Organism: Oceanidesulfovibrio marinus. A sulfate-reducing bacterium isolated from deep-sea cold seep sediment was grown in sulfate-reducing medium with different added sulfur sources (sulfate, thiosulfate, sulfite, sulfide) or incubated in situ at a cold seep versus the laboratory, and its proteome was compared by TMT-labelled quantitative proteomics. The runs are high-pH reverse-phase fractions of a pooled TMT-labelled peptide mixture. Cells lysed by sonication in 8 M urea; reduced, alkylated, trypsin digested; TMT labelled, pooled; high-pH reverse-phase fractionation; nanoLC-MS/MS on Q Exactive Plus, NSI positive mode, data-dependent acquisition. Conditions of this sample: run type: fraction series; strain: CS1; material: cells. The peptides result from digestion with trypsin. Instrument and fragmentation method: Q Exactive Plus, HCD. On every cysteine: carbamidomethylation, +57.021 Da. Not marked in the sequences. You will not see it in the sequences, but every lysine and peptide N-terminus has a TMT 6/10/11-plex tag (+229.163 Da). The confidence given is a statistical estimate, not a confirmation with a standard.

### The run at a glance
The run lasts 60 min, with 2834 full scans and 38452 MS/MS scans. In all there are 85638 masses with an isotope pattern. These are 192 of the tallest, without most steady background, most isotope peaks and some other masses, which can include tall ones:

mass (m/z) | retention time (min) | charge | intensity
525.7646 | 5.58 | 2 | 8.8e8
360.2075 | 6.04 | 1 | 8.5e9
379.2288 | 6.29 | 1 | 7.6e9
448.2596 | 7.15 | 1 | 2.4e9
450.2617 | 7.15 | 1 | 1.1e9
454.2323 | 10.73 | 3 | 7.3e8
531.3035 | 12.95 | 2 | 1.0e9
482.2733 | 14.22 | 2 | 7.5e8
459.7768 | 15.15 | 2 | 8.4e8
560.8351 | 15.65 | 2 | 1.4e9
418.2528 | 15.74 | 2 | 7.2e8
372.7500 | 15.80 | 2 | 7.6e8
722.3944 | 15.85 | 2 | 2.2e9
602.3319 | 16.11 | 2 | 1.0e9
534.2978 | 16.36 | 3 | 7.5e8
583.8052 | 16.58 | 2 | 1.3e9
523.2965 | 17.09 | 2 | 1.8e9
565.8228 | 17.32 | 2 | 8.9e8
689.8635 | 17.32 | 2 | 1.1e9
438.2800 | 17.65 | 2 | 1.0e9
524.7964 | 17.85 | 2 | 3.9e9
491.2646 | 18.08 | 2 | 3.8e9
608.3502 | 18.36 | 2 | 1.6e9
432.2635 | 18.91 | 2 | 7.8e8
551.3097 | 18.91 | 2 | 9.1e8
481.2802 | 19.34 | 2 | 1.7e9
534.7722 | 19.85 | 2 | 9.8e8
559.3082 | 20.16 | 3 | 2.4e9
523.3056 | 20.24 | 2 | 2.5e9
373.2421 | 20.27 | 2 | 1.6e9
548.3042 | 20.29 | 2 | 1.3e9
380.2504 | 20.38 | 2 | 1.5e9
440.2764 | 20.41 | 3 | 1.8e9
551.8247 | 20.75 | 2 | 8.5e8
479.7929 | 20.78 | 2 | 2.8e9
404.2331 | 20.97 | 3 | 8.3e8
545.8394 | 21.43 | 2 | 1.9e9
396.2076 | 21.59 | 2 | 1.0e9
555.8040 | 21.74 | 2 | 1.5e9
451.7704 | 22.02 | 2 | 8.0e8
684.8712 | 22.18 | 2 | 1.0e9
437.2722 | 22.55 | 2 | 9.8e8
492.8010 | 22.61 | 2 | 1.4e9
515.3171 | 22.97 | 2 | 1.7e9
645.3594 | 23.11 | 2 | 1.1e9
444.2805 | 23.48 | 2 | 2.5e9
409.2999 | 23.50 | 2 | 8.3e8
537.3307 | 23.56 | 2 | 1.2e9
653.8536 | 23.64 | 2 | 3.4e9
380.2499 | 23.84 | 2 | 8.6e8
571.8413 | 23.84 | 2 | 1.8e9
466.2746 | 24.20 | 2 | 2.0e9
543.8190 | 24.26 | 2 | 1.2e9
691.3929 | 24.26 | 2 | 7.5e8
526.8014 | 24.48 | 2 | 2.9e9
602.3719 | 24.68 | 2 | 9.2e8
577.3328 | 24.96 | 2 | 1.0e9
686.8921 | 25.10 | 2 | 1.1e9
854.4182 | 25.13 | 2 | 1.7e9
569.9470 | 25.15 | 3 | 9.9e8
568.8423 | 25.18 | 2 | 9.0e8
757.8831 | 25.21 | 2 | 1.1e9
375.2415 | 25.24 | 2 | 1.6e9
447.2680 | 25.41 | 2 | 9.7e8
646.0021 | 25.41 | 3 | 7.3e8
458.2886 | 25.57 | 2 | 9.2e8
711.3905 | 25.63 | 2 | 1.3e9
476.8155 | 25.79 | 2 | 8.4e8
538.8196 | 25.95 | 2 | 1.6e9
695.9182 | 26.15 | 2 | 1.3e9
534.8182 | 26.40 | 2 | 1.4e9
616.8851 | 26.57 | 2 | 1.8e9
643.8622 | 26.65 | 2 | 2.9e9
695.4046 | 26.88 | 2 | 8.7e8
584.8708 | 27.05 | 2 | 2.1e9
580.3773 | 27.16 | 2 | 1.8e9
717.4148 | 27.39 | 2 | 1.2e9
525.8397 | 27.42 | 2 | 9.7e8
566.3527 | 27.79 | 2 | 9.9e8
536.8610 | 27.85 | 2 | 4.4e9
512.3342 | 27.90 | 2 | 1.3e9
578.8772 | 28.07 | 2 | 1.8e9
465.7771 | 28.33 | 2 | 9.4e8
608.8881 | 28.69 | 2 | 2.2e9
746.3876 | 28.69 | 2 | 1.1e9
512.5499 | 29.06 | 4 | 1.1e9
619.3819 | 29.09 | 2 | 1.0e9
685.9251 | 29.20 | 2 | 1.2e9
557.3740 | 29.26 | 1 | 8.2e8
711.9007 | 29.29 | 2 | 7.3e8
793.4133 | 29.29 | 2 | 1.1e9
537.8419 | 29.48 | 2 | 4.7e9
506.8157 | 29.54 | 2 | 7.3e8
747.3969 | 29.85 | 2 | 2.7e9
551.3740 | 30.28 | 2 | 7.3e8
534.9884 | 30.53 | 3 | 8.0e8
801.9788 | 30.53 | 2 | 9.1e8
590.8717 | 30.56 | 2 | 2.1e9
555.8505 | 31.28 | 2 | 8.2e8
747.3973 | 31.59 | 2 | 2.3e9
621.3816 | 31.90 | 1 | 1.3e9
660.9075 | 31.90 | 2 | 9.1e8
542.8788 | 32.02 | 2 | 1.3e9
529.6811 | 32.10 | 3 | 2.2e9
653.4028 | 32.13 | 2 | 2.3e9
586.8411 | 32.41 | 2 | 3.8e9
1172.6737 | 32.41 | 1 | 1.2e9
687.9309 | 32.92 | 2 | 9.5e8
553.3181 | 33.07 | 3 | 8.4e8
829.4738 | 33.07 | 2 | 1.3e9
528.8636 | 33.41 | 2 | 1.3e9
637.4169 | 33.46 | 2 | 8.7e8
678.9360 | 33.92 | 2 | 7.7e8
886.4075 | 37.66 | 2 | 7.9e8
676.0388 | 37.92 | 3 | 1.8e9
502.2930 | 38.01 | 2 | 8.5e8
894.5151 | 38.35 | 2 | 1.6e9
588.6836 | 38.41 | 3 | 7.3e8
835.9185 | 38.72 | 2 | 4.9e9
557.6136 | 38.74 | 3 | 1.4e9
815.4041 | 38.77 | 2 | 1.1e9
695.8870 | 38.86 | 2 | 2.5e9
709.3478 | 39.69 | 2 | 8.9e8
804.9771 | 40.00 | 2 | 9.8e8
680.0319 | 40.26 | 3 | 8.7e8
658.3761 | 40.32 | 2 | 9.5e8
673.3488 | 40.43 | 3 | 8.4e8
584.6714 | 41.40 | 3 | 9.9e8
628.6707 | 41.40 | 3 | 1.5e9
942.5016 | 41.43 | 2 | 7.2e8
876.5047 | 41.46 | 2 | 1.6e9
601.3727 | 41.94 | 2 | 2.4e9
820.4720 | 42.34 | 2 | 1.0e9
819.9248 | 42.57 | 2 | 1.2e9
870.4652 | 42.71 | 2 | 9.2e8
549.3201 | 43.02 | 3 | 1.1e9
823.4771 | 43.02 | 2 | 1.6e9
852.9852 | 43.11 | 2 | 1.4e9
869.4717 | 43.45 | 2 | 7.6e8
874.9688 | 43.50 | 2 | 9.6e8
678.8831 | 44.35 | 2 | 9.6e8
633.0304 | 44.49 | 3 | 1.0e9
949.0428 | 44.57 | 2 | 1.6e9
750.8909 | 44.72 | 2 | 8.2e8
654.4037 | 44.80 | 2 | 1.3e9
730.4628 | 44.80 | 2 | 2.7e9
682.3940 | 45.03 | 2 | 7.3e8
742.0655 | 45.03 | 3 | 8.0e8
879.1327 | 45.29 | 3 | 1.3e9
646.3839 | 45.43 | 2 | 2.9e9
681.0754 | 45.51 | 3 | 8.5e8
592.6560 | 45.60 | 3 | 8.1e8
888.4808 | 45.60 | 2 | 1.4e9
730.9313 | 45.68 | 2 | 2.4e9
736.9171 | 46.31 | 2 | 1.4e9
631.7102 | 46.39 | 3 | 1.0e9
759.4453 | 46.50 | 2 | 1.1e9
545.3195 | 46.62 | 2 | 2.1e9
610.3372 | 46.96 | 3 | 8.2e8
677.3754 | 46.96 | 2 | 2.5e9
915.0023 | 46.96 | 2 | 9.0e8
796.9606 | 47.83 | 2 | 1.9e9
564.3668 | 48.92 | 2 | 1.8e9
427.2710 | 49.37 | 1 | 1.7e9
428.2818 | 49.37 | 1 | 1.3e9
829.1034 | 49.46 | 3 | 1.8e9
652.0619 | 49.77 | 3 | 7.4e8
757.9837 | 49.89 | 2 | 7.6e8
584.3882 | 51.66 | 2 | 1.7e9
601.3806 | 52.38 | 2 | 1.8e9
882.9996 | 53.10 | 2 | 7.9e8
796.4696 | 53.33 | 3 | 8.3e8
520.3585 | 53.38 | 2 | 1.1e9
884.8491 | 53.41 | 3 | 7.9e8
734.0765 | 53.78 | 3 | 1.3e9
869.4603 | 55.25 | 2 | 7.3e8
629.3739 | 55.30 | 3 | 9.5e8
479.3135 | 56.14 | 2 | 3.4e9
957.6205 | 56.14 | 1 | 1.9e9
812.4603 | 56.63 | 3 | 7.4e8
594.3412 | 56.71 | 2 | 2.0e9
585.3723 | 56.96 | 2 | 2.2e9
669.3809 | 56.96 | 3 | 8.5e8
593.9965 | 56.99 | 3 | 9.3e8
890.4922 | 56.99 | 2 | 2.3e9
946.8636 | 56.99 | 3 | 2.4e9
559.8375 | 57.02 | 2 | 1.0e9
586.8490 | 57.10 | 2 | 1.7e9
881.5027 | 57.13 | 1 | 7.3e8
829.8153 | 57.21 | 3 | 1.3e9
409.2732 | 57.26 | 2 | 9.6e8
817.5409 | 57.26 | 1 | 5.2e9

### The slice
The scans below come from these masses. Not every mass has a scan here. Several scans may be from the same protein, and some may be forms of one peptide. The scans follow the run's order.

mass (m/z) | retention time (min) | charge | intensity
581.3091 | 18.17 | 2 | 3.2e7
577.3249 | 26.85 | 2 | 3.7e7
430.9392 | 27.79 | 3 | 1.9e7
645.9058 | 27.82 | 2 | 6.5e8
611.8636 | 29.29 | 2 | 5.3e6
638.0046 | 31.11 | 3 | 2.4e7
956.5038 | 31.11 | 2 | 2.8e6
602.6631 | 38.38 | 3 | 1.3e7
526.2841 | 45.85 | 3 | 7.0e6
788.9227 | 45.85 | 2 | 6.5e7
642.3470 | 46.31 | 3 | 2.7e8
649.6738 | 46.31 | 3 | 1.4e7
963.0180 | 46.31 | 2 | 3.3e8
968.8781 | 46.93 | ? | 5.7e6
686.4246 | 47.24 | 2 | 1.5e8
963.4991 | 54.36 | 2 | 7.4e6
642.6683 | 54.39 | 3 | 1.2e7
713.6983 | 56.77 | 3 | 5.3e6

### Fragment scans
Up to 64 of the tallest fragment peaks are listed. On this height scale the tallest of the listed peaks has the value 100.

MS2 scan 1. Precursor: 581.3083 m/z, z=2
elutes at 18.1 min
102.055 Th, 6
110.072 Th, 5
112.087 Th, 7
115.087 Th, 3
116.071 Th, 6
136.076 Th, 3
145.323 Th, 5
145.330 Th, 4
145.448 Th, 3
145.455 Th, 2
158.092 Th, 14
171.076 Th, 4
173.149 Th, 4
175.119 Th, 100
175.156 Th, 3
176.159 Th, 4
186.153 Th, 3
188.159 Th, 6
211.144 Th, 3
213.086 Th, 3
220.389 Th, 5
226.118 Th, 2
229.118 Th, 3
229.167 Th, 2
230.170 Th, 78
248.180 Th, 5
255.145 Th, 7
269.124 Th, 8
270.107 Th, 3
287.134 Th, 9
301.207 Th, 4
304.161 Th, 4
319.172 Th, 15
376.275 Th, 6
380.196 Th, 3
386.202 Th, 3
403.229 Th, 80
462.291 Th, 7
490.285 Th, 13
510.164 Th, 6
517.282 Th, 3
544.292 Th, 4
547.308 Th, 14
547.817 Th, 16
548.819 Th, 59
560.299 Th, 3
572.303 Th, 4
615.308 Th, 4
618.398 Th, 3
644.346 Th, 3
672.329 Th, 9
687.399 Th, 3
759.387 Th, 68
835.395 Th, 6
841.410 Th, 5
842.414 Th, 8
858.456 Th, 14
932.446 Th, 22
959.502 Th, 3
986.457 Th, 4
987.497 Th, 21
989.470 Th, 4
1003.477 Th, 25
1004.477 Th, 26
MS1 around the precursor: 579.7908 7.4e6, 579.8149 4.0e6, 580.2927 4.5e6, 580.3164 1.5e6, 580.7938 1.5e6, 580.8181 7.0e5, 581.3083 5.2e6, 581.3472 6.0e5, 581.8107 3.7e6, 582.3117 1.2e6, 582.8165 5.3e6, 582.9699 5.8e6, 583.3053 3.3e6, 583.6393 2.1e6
Leading candidate: PYGPDVER
Assignment confidence: 99%
Source protein: phosphoglycolate phosphatase (E8L03_08995, A0ABX6NH21)
Fragment assignments: 175.119 is y1 | 304.161 is y2 | 403.229 is y3 | 615.308 is y5 | 672.329 is y6 | 835.395 is y7 | 490.285 is b2 | 547.308 is b3 | 759.387 is b5 | 858.456 is b6 | 987.497 is b7 | 158.092 is y1-NH3 | 287.134 is y2-NH3 | 386.202 is y3-NH3 | 462.291 is a2 | 959.502 is a7 | 572.303 is prec-H2O^2 | 213.086 is int PD | 229.118 is int VE | 270.107 is int GPD | 102.055 is E immonium | 112.087 is R-NH3 immonium | 136.076 is Y immonium | 230.170 is cleaved tag

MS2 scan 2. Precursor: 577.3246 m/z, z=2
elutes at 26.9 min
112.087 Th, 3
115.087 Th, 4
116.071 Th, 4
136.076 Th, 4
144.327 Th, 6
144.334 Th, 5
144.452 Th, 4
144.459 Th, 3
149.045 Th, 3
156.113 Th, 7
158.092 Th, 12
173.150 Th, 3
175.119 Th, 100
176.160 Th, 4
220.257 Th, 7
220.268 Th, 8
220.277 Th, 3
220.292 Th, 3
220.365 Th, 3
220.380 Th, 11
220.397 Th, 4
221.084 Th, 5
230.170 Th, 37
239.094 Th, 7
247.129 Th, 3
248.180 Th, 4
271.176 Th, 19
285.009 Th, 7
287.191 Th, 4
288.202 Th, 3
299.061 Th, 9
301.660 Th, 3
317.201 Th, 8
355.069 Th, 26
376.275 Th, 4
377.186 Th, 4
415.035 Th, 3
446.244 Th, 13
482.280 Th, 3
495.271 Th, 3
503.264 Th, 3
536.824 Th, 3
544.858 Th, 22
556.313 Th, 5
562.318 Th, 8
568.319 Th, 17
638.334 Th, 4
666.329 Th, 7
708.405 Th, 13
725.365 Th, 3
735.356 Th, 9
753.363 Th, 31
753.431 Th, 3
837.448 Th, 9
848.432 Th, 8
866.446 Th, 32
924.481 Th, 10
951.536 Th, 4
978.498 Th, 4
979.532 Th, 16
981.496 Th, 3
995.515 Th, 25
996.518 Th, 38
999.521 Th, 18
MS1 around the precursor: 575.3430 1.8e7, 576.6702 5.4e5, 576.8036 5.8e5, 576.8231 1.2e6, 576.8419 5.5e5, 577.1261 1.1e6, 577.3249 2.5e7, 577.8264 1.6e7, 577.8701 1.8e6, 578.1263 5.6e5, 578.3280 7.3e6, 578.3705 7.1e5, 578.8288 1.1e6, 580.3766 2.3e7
Leading candidate: SEGYSLLR
Assignment confidence: 99%
Source protein: Potassium transporter KefB (E8L03_20245, A0ABX6NKB2)
Fragment assignments: 175.119 is y1 | 288.202 is y2 | 708.405 is y6 | 837.448 is y7 | 317.201 is b1 | 446.244 is b2 | 503.264 is b3 | 666.329 is b4 | 753.363 is b5 | 866.446 is b6 | 979.532 is b7 | 158.092 is y1-NH3 | 271.176 is y2-NH3 | 735.356 is b5-H2O | 848.432 is b6-H2O | 638.334 is a4 | 725.365 is a5 | 951.536 is a7 | 568.319 is prec-H2O^2 | 112.087 is R-NH3 immonium | 136.076 is Y immonium | 230.170 is cleaved tag

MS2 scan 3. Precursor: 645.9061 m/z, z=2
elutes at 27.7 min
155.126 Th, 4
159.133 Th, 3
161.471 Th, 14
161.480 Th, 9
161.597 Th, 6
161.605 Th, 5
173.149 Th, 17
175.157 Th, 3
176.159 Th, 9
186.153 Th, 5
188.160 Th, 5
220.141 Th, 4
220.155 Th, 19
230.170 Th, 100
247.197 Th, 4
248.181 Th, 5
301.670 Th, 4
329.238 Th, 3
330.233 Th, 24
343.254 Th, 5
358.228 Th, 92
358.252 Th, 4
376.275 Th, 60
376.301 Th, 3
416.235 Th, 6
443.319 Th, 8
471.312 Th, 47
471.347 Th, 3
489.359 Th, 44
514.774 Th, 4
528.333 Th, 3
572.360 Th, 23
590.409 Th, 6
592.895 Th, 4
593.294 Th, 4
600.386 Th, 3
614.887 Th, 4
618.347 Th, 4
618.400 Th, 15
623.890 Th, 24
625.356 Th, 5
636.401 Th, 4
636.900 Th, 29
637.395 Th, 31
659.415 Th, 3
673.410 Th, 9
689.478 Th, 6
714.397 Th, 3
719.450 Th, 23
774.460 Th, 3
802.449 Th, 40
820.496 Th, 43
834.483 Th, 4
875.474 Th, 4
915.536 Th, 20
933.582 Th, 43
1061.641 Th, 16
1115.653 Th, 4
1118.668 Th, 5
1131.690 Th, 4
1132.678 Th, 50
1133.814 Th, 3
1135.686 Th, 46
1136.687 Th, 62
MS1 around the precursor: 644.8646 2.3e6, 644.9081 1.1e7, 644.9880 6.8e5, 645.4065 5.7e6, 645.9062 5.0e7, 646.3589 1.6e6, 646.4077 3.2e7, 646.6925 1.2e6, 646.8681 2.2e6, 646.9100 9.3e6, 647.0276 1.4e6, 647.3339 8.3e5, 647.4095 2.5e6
Leading candidate: QLTTEIK
Assignment confidence: 99%
Source protein: Small ribosomal subunit protein bS18 (rpsR, A0A6P1ZH81)
Fragment assignments: 376.275 is y1 | 489.359 is y2 | 618.400 is y3 | 719.450 is y4 | 820.496 is y5 | 933.582 is y6 | 358.228 is b1 | 471.312 is b2 | 572.360 is b3 | 673.410 is b4 | 802.449 is b5 | 915.536 is b6 | 471.347 is y2-H2O | 600.386 is y3-H2O | 330.233 is a1 | 443.319 is a2 | 774.460 is a5 | 636.900 is prec-H2O^2 | 637.395 is prec-NH3^2 | 230.170 is cleaved tag

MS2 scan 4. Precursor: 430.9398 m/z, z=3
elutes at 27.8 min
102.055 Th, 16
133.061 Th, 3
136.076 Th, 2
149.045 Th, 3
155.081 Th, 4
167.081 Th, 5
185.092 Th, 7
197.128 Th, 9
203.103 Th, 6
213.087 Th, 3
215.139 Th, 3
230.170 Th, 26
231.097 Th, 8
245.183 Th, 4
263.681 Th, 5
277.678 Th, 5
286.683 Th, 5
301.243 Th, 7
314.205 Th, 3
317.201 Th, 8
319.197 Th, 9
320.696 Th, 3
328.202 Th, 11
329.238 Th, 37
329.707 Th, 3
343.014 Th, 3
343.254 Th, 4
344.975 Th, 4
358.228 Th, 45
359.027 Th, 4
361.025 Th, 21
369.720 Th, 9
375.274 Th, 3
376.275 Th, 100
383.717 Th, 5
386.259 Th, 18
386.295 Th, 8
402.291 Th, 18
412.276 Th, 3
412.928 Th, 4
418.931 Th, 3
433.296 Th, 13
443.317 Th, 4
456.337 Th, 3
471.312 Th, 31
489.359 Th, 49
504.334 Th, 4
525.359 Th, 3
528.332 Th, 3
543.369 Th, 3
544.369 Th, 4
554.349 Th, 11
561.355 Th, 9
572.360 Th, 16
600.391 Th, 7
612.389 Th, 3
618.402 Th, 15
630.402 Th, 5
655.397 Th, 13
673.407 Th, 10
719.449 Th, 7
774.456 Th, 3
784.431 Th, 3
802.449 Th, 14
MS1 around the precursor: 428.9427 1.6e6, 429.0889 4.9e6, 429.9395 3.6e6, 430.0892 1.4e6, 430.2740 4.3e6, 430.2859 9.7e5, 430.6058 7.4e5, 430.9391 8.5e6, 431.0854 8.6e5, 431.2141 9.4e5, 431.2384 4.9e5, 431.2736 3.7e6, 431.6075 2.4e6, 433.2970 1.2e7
The same neutral mass as scan 3, in a different charge state and at about the same time. Shared peaks include scan 3's b2, b3, b4, b5, y1, y2, y3 and y4.
Leading candidate: QLTTEIK
Assignment confidence: 99%
Source protein: Small ribosomal subunit protein bS18 (rpsR, A0A6P1ZH81)
Fragment assignments: 376.275 is y1 | 489.359 is y2 | 245.183 is y2^2 | 618.402 is y3 | 719.449 is y4 | 358.228 is b1 | 471.312 is b2 | 572.360 is b3 | 673.407 is b4 | 802.449 is b5 | 600.391 is y3-H2O | 554.349 is b3-H2O | 655.397 is b4-H2O | 443.317 is a2 | 544.369 is a3 | 774.456 is a5 | 185.092 is int TT-H2O | 197.128 is int LT-H2O | 203.103 is int TT | 213.087 is int TE-H2O | 215.139 is int LT | 231.097 is int TE | 102.055 is E immonium | 230.170 is cleaved tag

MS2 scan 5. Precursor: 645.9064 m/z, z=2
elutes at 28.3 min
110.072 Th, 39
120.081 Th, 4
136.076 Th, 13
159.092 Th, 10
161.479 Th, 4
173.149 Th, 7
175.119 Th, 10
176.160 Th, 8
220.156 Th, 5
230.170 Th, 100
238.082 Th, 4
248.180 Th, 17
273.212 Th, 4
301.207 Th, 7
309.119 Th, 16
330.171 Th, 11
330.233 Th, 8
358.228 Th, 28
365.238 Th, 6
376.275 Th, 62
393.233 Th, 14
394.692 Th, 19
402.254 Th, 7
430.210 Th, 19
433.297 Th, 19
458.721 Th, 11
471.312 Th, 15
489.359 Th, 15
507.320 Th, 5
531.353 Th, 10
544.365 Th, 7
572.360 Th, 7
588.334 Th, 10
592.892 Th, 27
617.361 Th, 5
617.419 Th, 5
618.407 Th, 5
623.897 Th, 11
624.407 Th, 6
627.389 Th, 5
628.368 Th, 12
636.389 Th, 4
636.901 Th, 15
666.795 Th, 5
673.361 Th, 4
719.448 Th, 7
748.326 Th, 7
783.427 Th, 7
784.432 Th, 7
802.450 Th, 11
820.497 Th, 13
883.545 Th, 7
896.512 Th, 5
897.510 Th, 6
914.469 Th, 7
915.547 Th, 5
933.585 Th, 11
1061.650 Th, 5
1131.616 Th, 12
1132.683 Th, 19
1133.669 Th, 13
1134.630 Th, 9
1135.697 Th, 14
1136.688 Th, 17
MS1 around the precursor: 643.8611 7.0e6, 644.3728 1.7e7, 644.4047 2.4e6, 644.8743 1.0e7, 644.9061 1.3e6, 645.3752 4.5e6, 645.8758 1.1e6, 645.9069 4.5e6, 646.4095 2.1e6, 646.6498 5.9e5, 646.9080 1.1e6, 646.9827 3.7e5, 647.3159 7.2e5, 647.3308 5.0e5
The same precursor as scan 3. The peaks in common include scan 3's b3, b5, y1, y2, y3, y4, y5 and y6.
Leading candidate: QLTTEIK
Assignment confidence: 99%
Source protein: Small ribosomal subunit protein bS18 (rpsR, A0A6P1ZH81)
Fragment assignments: 376.275 is y1 | 489.359 is y2 | 618.407 is y3 | 719.448 is y4 | 820.497 is y5 | 933.585 is y6 | 358.228 is b1 | 471.312 is b2 | 572.360 is b3 | 802.450 is b5 | 784.432 is b5-H2O | 330.233 is a1 | 544.365 is a3 | 636.901 is prec-H2O^2 | 230.170 is cleaved tag

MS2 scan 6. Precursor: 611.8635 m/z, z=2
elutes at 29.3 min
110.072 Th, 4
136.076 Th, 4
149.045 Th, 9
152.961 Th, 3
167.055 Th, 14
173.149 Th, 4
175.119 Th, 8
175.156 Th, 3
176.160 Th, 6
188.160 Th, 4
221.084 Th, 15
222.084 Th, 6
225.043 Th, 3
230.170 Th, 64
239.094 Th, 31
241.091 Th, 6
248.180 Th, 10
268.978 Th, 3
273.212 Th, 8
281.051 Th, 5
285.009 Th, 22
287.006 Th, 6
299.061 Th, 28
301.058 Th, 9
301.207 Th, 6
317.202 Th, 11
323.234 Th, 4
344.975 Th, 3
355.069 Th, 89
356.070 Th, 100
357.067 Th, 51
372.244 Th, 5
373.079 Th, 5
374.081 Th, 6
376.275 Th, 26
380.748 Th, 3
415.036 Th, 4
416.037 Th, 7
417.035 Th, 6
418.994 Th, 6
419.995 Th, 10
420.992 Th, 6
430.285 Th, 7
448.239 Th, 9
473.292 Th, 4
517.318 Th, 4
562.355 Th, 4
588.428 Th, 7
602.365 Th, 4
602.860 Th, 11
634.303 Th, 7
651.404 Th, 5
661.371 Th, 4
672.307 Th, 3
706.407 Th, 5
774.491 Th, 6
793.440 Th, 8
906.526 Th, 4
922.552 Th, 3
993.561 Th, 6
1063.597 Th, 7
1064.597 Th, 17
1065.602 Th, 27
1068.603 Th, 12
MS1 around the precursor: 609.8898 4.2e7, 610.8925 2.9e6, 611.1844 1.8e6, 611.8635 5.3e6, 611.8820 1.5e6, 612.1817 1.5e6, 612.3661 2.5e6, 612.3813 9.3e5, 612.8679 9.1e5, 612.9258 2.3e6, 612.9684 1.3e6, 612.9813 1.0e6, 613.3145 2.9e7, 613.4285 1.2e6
Leading candidate: SLSGSWK
Assignment confidence: 90%
Source protein: Tetratricopeptide repeat protein (E8L03_05270, A0ABX6NCQ9)
Fragment assignments: 376.275 is y1 | 562.355 is y2 | 706.407 is y4 | 793.440 is y5 | 906.526 is y6 | 317.202 is b1 | 430.285 is b2 | 517.318 is b3 | 661.371 is b5 | 602.860 is prec-H2O^2 | 230.170 is cleaved tag

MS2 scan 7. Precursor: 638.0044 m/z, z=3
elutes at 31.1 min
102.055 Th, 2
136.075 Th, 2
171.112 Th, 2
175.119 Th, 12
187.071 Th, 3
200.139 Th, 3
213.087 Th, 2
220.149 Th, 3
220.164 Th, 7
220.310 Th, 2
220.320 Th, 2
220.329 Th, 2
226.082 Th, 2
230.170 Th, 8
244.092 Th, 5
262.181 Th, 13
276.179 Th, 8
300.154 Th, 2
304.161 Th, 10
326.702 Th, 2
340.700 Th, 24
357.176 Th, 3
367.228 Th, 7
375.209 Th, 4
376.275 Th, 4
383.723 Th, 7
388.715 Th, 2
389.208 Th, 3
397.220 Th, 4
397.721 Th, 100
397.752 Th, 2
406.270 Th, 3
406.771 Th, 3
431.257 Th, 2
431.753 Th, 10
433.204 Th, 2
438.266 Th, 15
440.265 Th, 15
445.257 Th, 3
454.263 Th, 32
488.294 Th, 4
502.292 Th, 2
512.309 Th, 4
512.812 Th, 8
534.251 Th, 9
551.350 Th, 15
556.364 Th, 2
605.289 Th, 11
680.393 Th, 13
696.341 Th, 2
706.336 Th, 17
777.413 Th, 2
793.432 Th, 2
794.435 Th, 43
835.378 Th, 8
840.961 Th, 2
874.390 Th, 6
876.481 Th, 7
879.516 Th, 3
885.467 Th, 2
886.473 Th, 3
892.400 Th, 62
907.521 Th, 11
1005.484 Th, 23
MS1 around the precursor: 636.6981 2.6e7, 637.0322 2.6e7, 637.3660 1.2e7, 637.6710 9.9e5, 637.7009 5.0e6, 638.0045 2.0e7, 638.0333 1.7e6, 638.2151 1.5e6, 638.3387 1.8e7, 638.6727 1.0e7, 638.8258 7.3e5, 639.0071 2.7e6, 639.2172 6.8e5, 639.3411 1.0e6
Leading candidate: HAIENILGETATEER
Assignment confidence: 99%
Source protein: phosphoglycolate phosphatase (E8L03_08995, A0ABX6NH21)
Fragment assignments: 175.119 is y1 | 304.161 is y2 | 433.204 is y3 | 534.251 is y4 | 605.289 is y5 | 706.336 is y6 | 835.378 is y7 | 892.400 is y8 | 1005.484 is y9 | 367.228 is b1 | 438.266 is b2 | 551.350 is b3 | 276.179 is b3^2 | 680.393 is b4 | 340.700 is b4^2 | 794.435 is b5 | 397.721 is b5^2 | 907.521 is b6 | 454.263 is b6^2 | 874.390 is y8-H2O | 777.413 is b5-NH3 | 388.715 is b5-H2O^2 | 389.208 is b5-NH3^2 | 445.257 is b6-H2O^2 | 502.292 is b7-NH3^2 | 171.112 is int LG | 187.071 is int GE | 226.082 is int EN-H2O | 244.092 is int EN | 300.154 is int LGE | 357.176 is int IEN | 102.055 is E immonium | 230.170 is cleaved tag

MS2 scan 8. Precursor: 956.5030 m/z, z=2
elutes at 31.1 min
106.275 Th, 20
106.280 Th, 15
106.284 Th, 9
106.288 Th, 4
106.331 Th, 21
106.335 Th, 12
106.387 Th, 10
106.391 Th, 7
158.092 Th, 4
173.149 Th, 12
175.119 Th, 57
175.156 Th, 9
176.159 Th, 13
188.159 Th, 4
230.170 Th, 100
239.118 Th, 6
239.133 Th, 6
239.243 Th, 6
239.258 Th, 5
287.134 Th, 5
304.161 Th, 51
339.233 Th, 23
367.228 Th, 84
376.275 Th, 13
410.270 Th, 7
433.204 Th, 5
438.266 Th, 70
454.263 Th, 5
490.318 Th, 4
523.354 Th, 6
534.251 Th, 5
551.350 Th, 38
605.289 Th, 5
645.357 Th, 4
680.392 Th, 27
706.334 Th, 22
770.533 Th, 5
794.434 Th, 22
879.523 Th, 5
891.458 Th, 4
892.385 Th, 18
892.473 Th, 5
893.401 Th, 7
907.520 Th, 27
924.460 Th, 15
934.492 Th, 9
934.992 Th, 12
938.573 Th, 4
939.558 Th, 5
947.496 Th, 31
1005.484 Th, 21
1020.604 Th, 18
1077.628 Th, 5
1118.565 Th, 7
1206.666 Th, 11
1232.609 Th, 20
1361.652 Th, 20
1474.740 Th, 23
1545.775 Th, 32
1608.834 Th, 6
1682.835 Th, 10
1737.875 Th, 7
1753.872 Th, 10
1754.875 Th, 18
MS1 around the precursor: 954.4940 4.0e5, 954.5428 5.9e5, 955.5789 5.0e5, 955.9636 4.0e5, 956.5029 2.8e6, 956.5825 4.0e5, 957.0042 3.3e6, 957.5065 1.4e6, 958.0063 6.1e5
Same neutral mass as scan 7, in a different charge state and at about the same time. The peaks in common include scan 7's b6, y1, y2, y3, y4, y5, y6 and y9.
Leading candidate: HAIENILGETATEER
Assignment confidence: 99%
Source protein: phosphoglycolate phosphatase (E8L03_08995, A0ABX6NH21)
Fragment assignments: 175.119 is y1 | 304.161 is y2 | 433.204 is y3 | 534.251 is y4 | 605.289 is y5 | 706.334 is y6 | 1005.484 is y9 | 1118.565 is y10 | 1232.609 is y11 | 1361.652 is y12 | 1474.740 is y13 | 1545.775 is y14 | 367.228 is b1 | 438.266 is b2 | 551.350 is b3 | 680.392 is b4 | 794.434 is b5 | 907.520 is b6 | 1020.604 is b7 | 1077.628 is b8 | 1206.666 is b9 | 1608.834 is b13 | 1737.875 is b14 | 158.092 is y1-NH3 | 287.134 is y2-NH3 | 645.357 is b10-H2O^2 | 339.233 is a1 | 410.270 is a2 | 523.354 is a3 | 879.523 is a6 | 947.496 is prec-H2O^2 | 230.170 is cleaved tag

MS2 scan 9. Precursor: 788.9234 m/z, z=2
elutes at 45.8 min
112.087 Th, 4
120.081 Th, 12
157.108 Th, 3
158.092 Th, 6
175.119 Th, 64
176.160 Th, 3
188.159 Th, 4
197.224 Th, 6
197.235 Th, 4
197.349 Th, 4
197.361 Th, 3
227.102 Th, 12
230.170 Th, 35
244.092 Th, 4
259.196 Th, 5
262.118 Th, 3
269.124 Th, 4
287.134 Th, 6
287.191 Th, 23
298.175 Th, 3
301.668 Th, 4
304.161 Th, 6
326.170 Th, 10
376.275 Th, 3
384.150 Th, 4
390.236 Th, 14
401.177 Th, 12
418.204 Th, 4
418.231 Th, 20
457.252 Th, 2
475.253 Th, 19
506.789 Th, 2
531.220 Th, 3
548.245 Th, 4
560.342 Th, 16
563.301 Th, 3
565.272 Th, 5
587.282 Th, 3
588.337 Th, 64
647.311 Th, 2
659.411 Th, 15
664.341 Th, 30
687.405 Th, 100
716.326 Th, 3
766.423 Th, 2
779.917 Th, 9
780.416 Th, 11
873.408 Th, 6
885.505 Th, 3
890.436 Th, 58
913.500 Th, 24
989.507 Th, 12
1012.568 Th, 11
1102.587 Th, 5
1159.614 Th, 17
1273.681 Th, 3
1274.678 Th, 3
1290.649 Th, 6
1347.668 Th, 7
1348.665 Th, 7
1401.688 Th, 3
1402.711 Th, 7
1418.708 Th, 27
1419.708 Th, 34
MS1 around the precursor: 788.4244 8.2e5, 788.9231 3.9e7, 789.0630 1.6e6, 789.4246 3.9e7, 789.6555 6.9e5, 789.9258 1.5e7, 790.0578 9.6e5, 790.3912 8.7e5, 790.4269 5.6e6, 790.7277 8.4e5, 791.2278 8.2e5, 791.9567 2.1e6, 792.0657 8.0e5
Leading candidate: GMGLVPEVFNER
Assignment confidence: 99%
Source protein: Amidophosphoribosyltransferase (purF, A0A6P1ZEC1)
Fragment assignments: 175.119 is y1 | 304.161 is y2 | 418.204 is y3 | 565.272 is y4 | 664.341 is y5 | 890.436 is y7 | 989.507 is y8 | 1102.587 is y9 | 1159.614 is y10 | 1290.649 is y11 | 287.191 is b1 | 418.231 is b2 | 475.253 is b3 | 588.337 is b4 | 687.405 is b5 | 913.500 is b7 | 1012.568 is b8 | 1273.681 is b10 | 1402.711 is b11 | 157.108 is y1-H2O | 158.092 is y1-NH3 | 287.134 is y2-NH3 | 401.177 is y3-NH3 | 548.245 is y4-NH3 | 647.311 is y5-NH3 | 873.408 is y7-NH3 | 259.196 is a1 | 390.236 is a2 | 560.342 is a4 | 659.411 is a5 | 885.505 is a7 | 779.917 is prec-H2O^2 | 227.102 is int PE | 244.092 is int NE | 262.118 is int FN | 326.170 is int VPE | 587.282 is int PEVFN | 716.326 is int PEVFNE | 112.087 is R-NH3 immonium | 120.081 is F immonium | 230.170 is cleaved tag | 780.416 is prec-H2O^2 M+1 | 1274.678 is b10 M+1

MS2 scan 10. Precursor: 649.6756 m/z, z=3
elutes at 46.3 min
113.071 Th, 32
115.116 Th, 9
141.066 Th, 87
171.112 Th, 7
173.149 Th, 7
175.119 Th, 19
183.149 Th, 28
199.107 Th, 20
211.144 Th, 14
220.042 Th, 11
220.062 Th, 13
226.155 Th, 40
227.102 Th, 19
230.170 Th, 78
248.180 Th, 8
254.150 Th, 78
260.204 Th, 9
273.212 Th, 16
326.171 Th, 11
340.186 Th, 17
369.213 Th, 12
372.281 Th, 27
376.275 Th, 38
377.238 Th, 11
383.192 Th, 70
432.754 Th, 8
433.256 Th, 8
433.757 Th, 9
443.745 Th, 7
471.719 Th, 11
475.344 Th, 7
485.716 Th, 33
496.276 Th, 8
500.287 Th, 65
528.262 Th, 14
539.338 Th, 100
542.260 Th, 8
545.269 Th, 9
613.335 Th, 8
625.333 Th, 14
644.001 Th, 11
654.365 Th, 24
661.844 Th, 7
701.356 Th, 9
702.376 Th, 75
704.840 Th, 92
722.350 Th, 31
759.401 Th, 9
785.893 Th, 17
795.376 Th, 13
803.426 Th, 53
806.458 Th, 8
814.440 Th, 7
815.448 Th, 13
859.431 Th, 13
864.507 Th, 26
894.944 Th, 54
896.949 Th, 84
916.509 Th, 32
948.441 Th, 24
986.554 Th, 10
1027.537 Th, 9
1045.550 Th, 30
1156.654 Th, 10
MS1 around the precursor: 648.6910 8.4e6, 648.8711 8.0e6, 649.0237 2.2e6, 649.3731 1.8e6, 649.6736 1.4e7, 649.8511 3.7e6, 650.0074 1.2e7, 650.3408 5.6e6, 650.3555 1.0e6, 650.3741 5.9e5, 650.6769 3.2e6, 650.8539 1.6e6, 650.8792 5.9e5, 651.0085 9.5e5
Leading candidate: no reliable match

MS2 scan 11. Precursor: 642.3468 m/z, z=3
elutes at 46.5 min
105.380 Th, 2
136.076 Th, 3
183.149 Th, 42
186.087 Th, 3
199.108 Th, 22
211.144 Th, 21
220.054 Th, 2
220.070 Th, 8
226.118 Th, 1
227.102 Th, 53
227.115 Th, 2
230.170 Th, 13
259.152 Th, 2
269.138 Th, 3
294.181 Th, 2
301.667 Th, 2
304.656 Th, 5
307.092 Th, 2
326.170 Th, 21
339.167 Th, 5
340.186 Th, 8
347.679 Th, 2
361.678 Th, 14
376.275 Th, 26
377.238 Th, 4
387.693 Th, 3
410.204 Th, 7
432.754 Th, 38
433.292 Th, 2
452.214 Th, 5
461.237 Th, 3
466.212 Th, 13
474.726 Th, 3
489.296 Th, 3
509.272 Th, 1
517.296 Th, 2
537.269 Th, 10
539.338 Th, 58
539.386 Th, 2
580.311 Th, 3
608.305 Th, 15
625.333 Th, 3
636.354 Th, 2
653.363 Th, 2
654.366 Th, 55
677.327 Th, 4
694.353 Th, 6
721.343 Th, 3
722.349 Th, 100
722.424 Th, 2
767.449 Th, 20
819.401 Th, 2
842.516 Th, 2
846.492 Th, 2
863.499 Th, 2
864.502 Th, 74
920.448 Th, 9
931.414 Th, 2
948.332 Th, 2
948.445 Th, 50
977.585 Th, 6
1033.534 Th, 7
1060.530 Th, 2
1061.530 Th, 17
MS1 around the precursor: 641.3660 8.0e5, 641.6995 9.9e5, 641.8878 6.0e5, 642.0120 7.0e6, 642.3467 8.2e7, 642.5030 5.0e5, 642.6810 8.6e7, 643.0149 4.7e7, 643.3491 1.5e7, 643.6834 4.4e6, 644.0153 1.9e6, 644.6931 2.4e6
Leading candidate: FCANPELPLDYK
Assignment confidence: 99%
Source protein: Small ribosomal subunit protein bS18 (rpsR, A0A6P1ZH81)
Fragment assignments: 376.275 is y1 | 539.338 is y2 | 654.366 is y3 | 767.449 is y4 | 864.502 is y5 | 432.754 is y5^2 | 977.585 is y6 | 489.296 is y6^2 | 377.238 is b1 | 537.269 is b2 | 608.305 is b3 | 722.349 is b4 | 819.401 is b5 | 948.445 is b6 | 1061.530 is b7 | 636.354 is y3-H2O | 846.492 is y5-H2O | 931.414 is b6-NH3 | 509.272 is a2 | 580.311 is a3 | 694.353 is a4 | 920.448 is a6 | 1033.534 is a7 | 183.149 is int LP-CO | 186.087 is int AN | 199.108 is int PE-CO | 211.144 is int LP | 227.102 is int PE | 326.170 is int PLD | 340.186 is int PEL | 136.076 is Y immonium | 230.170 is cleaved tag

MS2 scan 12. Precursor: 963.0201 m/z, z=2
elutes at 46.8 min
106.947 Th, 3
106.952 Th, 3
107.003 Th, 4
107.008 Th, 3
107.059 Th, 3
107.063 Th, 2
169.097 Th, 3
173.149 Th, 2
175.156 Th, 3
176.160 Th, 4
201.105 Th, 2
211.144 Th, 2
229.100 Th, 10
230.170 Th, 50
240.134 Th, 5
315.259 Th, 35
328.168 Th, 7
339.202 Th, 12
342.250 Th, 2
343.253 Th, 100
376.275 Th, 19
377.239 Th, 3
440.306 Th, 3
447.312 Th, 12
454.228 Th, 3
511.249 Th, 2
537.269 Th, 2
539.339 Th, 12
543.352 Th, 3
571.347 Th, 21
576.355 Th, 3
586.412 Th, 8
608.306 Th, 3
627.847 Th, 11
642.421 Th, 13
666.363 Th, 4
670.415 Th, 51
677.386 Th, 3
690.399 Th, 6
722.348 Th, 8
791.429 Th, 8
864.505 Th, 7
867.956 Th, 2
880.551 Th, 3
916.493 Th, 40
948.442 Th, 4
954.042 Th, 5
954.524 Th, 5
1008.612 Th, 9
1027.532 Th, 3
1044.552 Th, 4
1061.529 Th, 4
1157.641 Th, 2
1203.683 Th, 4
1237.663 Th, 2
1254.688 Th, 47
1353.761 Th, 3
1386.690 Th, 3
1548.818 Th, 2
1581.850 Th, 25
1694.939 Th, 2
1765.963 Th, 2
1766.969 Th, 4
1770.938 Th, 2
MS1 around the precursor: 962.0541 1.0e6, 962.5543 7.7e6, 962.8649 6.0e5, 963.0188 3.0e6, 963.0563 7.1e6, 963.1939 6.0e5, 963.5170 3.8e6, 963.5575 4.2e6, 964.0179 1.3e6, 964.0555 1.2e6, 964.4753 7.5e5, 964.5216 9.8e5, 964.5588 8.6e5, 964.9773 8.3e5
Same neutral mass as scan 11, in a different charge state and at about the same time. The peaks in common include scan 11's b2, b3, b4, b6, b7, y1, y2 and y5.
Leading candidate: FCANPELPLDYK
Assignment confidence: 90%
Source protein: Small ribosomal subunit protein bS18 (rpsR, A0A6P1ZH81)
Fragment assignments: 376.275 is y1 | 539.339 is y2 | 864.505 is y5 | 1203.683 is y8 | 377.239 is b1 | 537.269 is b2 | 608.306 is b3 | 722.348 is b4 | 948.442 is b6 | 1061.529 is b7 | 1386.690 is b10 | 230.170 is cleaved tag
Probable co-eluting peptide: LPMVPLQPENEAK (2+, m/z 962.56): 440.306 is b2 | 447.312 is y2 | 571.347 is b3 | 576.355 is y3 | 670.415 is b4 | 690.399 is y4 | 880.551 is b6 | 916.493 is y6 | 1008.612 is b7 | 1044.552 is y7 | 1157.641 is y8 | 1254.688 is y9 | 1353.761 is y10 | 1581.850 is y12

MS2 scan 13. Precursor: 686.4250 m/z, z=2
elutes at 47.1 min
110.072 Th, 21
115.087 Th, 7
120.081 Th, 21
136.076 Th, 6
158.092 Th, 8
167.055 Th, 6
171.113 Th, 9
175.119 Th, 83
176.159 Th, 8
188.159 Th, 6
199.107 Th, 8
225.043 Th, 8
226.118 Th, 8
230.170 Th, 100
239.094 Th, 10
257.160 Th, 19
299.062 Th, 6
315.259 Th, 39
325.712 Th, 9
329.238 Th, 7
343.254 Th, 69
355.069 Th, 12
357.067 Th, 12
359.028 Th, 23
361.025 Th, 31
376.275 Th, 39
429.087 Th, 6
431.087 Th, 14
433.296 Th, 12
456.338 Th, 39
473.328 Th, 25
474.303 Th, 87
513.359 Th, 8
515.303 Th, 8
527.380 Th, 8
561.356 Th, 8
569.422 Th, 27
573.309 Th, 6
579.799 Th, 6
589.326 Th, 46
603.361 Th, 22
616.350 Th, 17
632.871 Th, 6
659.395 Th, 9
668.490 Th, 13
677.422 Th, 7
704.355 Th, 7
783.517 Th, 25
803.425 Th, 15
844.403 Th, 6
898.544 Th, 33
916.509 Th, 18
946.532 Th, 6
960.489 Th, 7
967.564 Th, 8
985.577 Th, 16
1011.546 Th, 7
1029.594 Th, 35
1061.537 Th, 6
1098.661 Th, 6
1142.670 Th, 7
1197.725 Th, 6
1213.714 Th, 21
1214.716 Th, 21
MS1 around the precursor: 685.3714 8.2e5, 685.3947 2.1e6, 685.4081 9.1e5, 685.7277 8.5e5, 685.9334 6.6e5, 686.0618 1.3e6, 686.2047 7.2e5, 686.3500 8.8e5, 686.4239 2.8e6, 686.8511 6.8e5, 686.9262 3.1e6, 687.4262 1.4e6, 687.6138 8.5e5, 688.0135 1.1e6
Leading candidate: ILIVDDSIVR
Assignment confidence: 99%
Source protein: Amidophosphoribosyltransferase (purF, A0A6P1ZEC1)
Fragment assignments: 175.119 is y1 | 474.303 is y4 | 589.326 is y5 | 704.355 is y6 | 803.425 is y7 | 916.509 is y8 | 1029.594 is y9 | 515.303 is y9^2 | 343.254 is b1 | 456.338 is b2 | 569.422 is b3 | 668.490 is b4 | 783.517 is b5 | 898.544 is b6 | 985.577 is b7 | 1098.661 is b8 | 1197.725 is b9 | 158.092 is y1-NH3 | 257.160 is y2-NH3 | 967.564 is b7-H2O | 315.259 is a1 | 677.422 is prec-H2O^2 | 230.170 is cleaved tag

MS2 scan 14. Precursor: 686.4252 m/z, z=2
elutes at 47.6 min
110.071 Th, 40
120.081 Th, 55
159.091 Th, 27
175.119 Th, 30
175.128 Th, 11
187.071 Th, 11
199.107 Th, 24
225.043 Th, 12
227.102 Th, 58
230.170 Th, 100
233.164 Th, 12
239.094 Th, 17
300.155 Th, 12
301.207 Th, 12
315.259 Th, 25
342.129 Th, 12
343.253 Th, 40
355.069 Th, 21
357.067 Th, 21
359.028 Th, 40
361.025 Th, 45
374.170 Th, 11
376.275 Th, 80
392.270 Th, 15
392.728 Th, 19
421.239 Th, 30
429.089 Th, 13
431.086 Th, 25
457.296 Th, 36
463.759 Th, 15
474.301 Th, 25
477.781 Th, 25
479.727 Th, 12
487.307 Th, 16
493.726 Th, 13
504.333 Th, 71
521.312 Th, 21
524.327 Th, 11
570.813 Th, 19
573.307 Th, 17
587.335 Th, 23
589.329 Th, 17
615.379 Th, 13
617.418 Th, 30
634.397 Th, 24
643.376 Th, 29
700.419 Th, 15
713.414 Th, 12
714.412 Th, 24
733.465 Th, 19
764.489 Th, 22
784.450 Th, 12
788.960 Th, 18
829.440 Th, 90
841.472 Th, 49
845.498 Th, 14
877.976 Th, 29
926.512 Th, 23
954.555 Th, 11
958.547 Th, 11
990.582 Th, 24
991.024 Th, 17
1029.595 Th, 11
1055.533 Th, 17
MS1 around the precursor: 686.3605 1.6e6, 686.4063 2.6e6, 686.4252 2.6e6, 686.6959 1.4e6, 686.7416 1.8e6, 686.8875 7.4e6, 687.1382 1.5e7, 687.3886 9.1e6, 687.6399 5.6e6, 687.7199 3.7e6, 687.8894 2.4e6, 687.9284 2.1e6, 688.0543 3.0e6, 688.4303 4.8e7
The same precursor as scan 13. The peaks in common include scan 13's b1, y1, y4, y5 and y9.
Leading candidate: ILIVDDSIVR
Assignment confidence: 90%
Source protein: Amidophosphoribosyltransferase (purF, A0A6P1ZEC1)
Fragment assignments: 175.119 is y1 | 474.301 is y4 | 589.329 is y5 | 1029.595 is y9 | 343.253 is b1 | 315.259 is a1 | 230.170 is cleaved tag
Probable co-eluting peptide: INWADPEINKDPEFLQK (4+, m/z 686.88): 376.275 is y1 | 457.296 is b2 | 504.333 is y2 | 617.418 is y3 | 643.376 is b3 | 714.412 is b4 | 764.489 is y4 | 829.440 is b5 | 990.582 is y6 | 1055.533 is b7

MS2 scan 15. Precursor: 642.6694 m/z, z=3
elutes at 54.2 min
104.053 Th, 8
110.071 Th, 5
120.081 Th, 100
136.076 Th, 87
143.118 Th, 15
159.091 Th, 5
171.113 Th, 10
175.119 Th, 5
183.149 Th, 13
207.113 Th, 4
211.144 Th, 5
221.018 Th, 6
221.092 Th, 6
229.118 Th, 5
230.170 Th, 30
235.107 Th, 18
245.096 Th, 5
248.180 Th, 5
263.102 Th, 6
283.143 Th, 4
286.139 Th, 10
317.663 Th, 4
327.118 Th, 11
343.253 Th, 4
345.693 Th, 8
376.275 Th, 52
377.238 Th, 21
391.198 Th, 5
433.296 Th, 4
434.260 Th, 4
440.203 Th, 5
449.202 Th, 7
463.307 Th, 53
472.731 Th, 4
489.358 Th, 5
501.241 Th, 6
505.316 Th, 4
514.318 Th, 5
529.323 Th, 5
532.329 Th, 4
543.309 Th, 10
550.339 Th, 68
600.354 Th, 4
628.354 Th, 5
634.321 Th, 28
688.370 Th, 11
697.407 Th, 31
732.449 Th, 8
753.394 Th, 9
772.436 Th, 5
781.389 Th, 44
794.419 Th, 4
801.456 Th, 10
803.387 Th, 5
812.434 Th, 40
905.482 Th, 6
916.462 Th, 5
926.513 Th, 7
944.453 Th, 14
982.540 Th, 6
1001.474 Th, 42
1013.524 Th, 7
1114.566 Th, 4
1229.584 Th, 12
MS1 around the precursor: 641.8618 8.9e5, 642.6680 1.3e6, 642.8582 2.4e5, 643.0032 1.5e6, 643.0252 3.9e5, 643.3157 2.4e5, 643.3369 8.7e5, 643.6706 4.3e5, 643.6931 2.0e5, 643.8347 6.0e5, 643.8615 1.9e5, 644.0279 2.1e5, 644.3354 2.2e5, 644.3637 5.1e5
Leading candidate: FPCFYGIDFSSK
Assignment confidence: 99%
Source protein: Amidophosphoribosyltransferase (purF, A0A6P1ZEC1)
Fragment assignments: 376.275 is y1 | 463.307 is y2 | 550.339 is y3 | 697.407 is y4 | 812.434 is y5 | 982.540 is y7 | 377.238 is b1 | 634.321 is b3 | 781.389 is b4 | 944.453 is b5 | 1001.474 is b6 | 1114.566 is b7 | 1229.584 is b8 | 532.329 is y3-H2O | 794.419 is y5-H2O | 753.394 is a4 | 916.462 is a5 | 143.118 is int GI-CO | 171.113 is int GI | 207.113 is int FS-CO | 221.092 is int YG | 229.118 is int ID | 235.107 is int FS | 263.102 is int DF | 286.139 is int GID | 449.202 is int YGID | 120.081 is F immonium | 136.076 is Y immonium | 230.170 is cleaved tag
Probable co-eluting peptide: TEIDLIPLAEEVEAR (3+, m/z 643.03): 175.119 is y1 | 688.370 is b4 | 801.456 is b5 | 803.387 is y7 | 1013.524 is y9

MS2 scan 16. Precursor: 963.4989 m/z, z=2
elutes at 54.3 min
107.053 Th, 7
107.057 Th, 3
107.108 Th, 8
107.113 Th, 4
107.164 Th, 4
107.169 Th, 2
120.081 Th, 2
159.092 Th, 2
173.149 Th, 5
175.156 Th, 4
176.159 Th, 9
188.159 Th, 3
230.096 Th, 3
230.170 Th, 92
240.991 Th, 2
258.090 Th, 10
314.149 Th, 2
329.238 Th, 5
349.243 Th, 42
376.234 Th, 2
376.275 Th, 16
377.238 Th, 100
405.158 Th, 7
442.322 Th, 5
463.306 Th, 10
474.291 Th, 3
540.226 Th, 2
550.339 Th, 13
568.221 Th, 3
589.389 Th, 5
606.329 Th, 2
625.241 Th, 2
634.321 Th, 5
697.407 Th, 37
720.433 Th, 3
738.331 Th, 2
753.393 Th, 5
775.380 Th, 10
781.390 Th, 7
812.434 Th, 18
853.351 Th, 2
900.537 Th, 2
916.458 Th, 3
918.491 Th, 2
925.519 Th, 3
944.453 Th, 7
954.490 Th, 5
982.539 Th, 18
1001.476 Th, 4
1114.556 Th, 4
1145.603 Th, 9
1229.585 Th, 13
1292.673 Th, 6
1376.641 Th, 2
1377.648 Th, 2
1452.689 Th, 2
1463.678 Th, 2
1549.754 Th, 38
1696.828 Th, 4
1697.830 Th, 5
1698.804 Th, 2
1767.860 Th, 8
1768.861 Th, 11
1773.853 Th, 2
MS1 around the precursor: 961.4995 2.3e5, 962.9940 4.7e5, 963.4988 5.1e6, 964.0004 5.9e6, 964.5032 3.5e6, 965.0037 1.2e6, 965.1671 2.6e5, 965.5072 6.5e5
Same neutral mass as scan 15, at another charge and at about the same time. Recurring here: scan 15's b7, b8, y1, y2, y3, y4, y5 and y7.
Leading candidate: FPCFYGIDFSSK
Assignment confidence: 99%
Source protein: Amidophosphoribosyltransferase (purF, A0A6P1ZEC1)
Fragment assignments: 376.275 is y1 | 463.306 is y2 | 550.339 is y3 | 697.407 is y4 | 812.434 is y5 | 925.519 is y6 | 982.539 is y7 | 1145.603 is y8 | 1292.673 is y9 | 1452.689 is y10 | 1549.754 is y11 | 775.380 is y11^2 | 377.238 is b1 | 474.291 is b2 | 634.321 is b3 | 781.390 is b4 | 944.453 is b5 | 1001.476 is b6 | 1114.556 is b7 | 1229.585 is b8 | 1376.641 is b9 | 1463.678 is b10 | 349.243 is a1 | 606.329 is a3 | 753.393 is a4 | 916.458 is a5 | 954.490 is prec-H2O^2 | 230.096 is int PC-CO | 258.090 is int PC | 405.158 is int PCF | 568.221 is int PCFY | 625.241 is int PCFYG | 738.331 is int PCFYGI | 120.081 is F immonium | 230.170 is cleaved tag | 1377.648 is b9 M+1

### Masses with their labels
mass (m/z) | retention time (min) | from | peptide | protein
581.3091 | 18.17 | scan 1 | PYGPDVER | phosphoglycolate phosphatase (A0ABX6NH21)
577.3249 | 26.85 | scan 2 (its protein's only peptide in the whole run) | SEGYSLLR | Potassium transporter KefB (A0ABX6NKB2) (rests on one peptide)
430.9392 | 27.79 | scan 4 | QLTTEIK | rpsR
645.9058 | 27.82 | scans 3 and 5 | QLTTEIK | rpsR
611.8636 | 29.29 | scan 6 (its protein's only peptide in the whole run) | SLSGSWK | Tetratricopeptide repeat protein (A0ABX6NCQ9) (rests on one peptide)
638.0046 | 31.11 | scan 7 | HAIENILGETATEER | phosphoglycolate phosphatase (A0ABX6NH21)
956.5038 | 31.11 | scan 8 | HAIENILGETATEER | phosphoglycolate phosphatase (A0ABX6NH21)
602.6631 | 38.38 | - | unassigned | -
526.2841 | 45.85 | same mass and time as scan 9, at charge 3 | GMGLVPEVFNER | purF
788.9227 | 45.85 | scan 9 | GMGLVPEVFNER | purF
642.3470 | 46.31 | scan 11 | FCANPELPLDYK | rpsR
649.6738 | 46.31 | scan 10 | unassigned | -
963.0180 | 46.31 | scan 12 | FCANPELPLDYK | rpsR
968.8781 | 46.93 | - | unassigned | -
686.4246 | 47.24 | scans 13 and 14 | ILIVDDSIVR | purF
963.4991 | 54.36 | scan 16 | FPCFYGIDFSSK | purF
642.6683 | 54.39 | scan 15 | FPCFYGIDFSSK | purF
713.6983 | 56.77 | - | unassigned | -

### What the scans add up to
- Scans 1, 7 and 8: 2 peptides of phosphoglycolate phosphatase (E8L03_08995, A0ABX6NH21). These scans cover residues 37-44 and 64-78 of its 216 residues.
- Scans 3, 4, 5, 11 and 12: 2 peptides of Small ribosomal subunit protein bS18 (rpsR, A0A6P1ZH81). These scans cover residues 16-27 and 57-63 of its 87 residues.
- Scans 9, 13, 14, 15 and 16: 3 peptides of Amidophosphoribosyltransferase (purF, A0A6P1ZEC1). These scans cover residues 51-62, 347-356 and 386-397 of its 467 residues.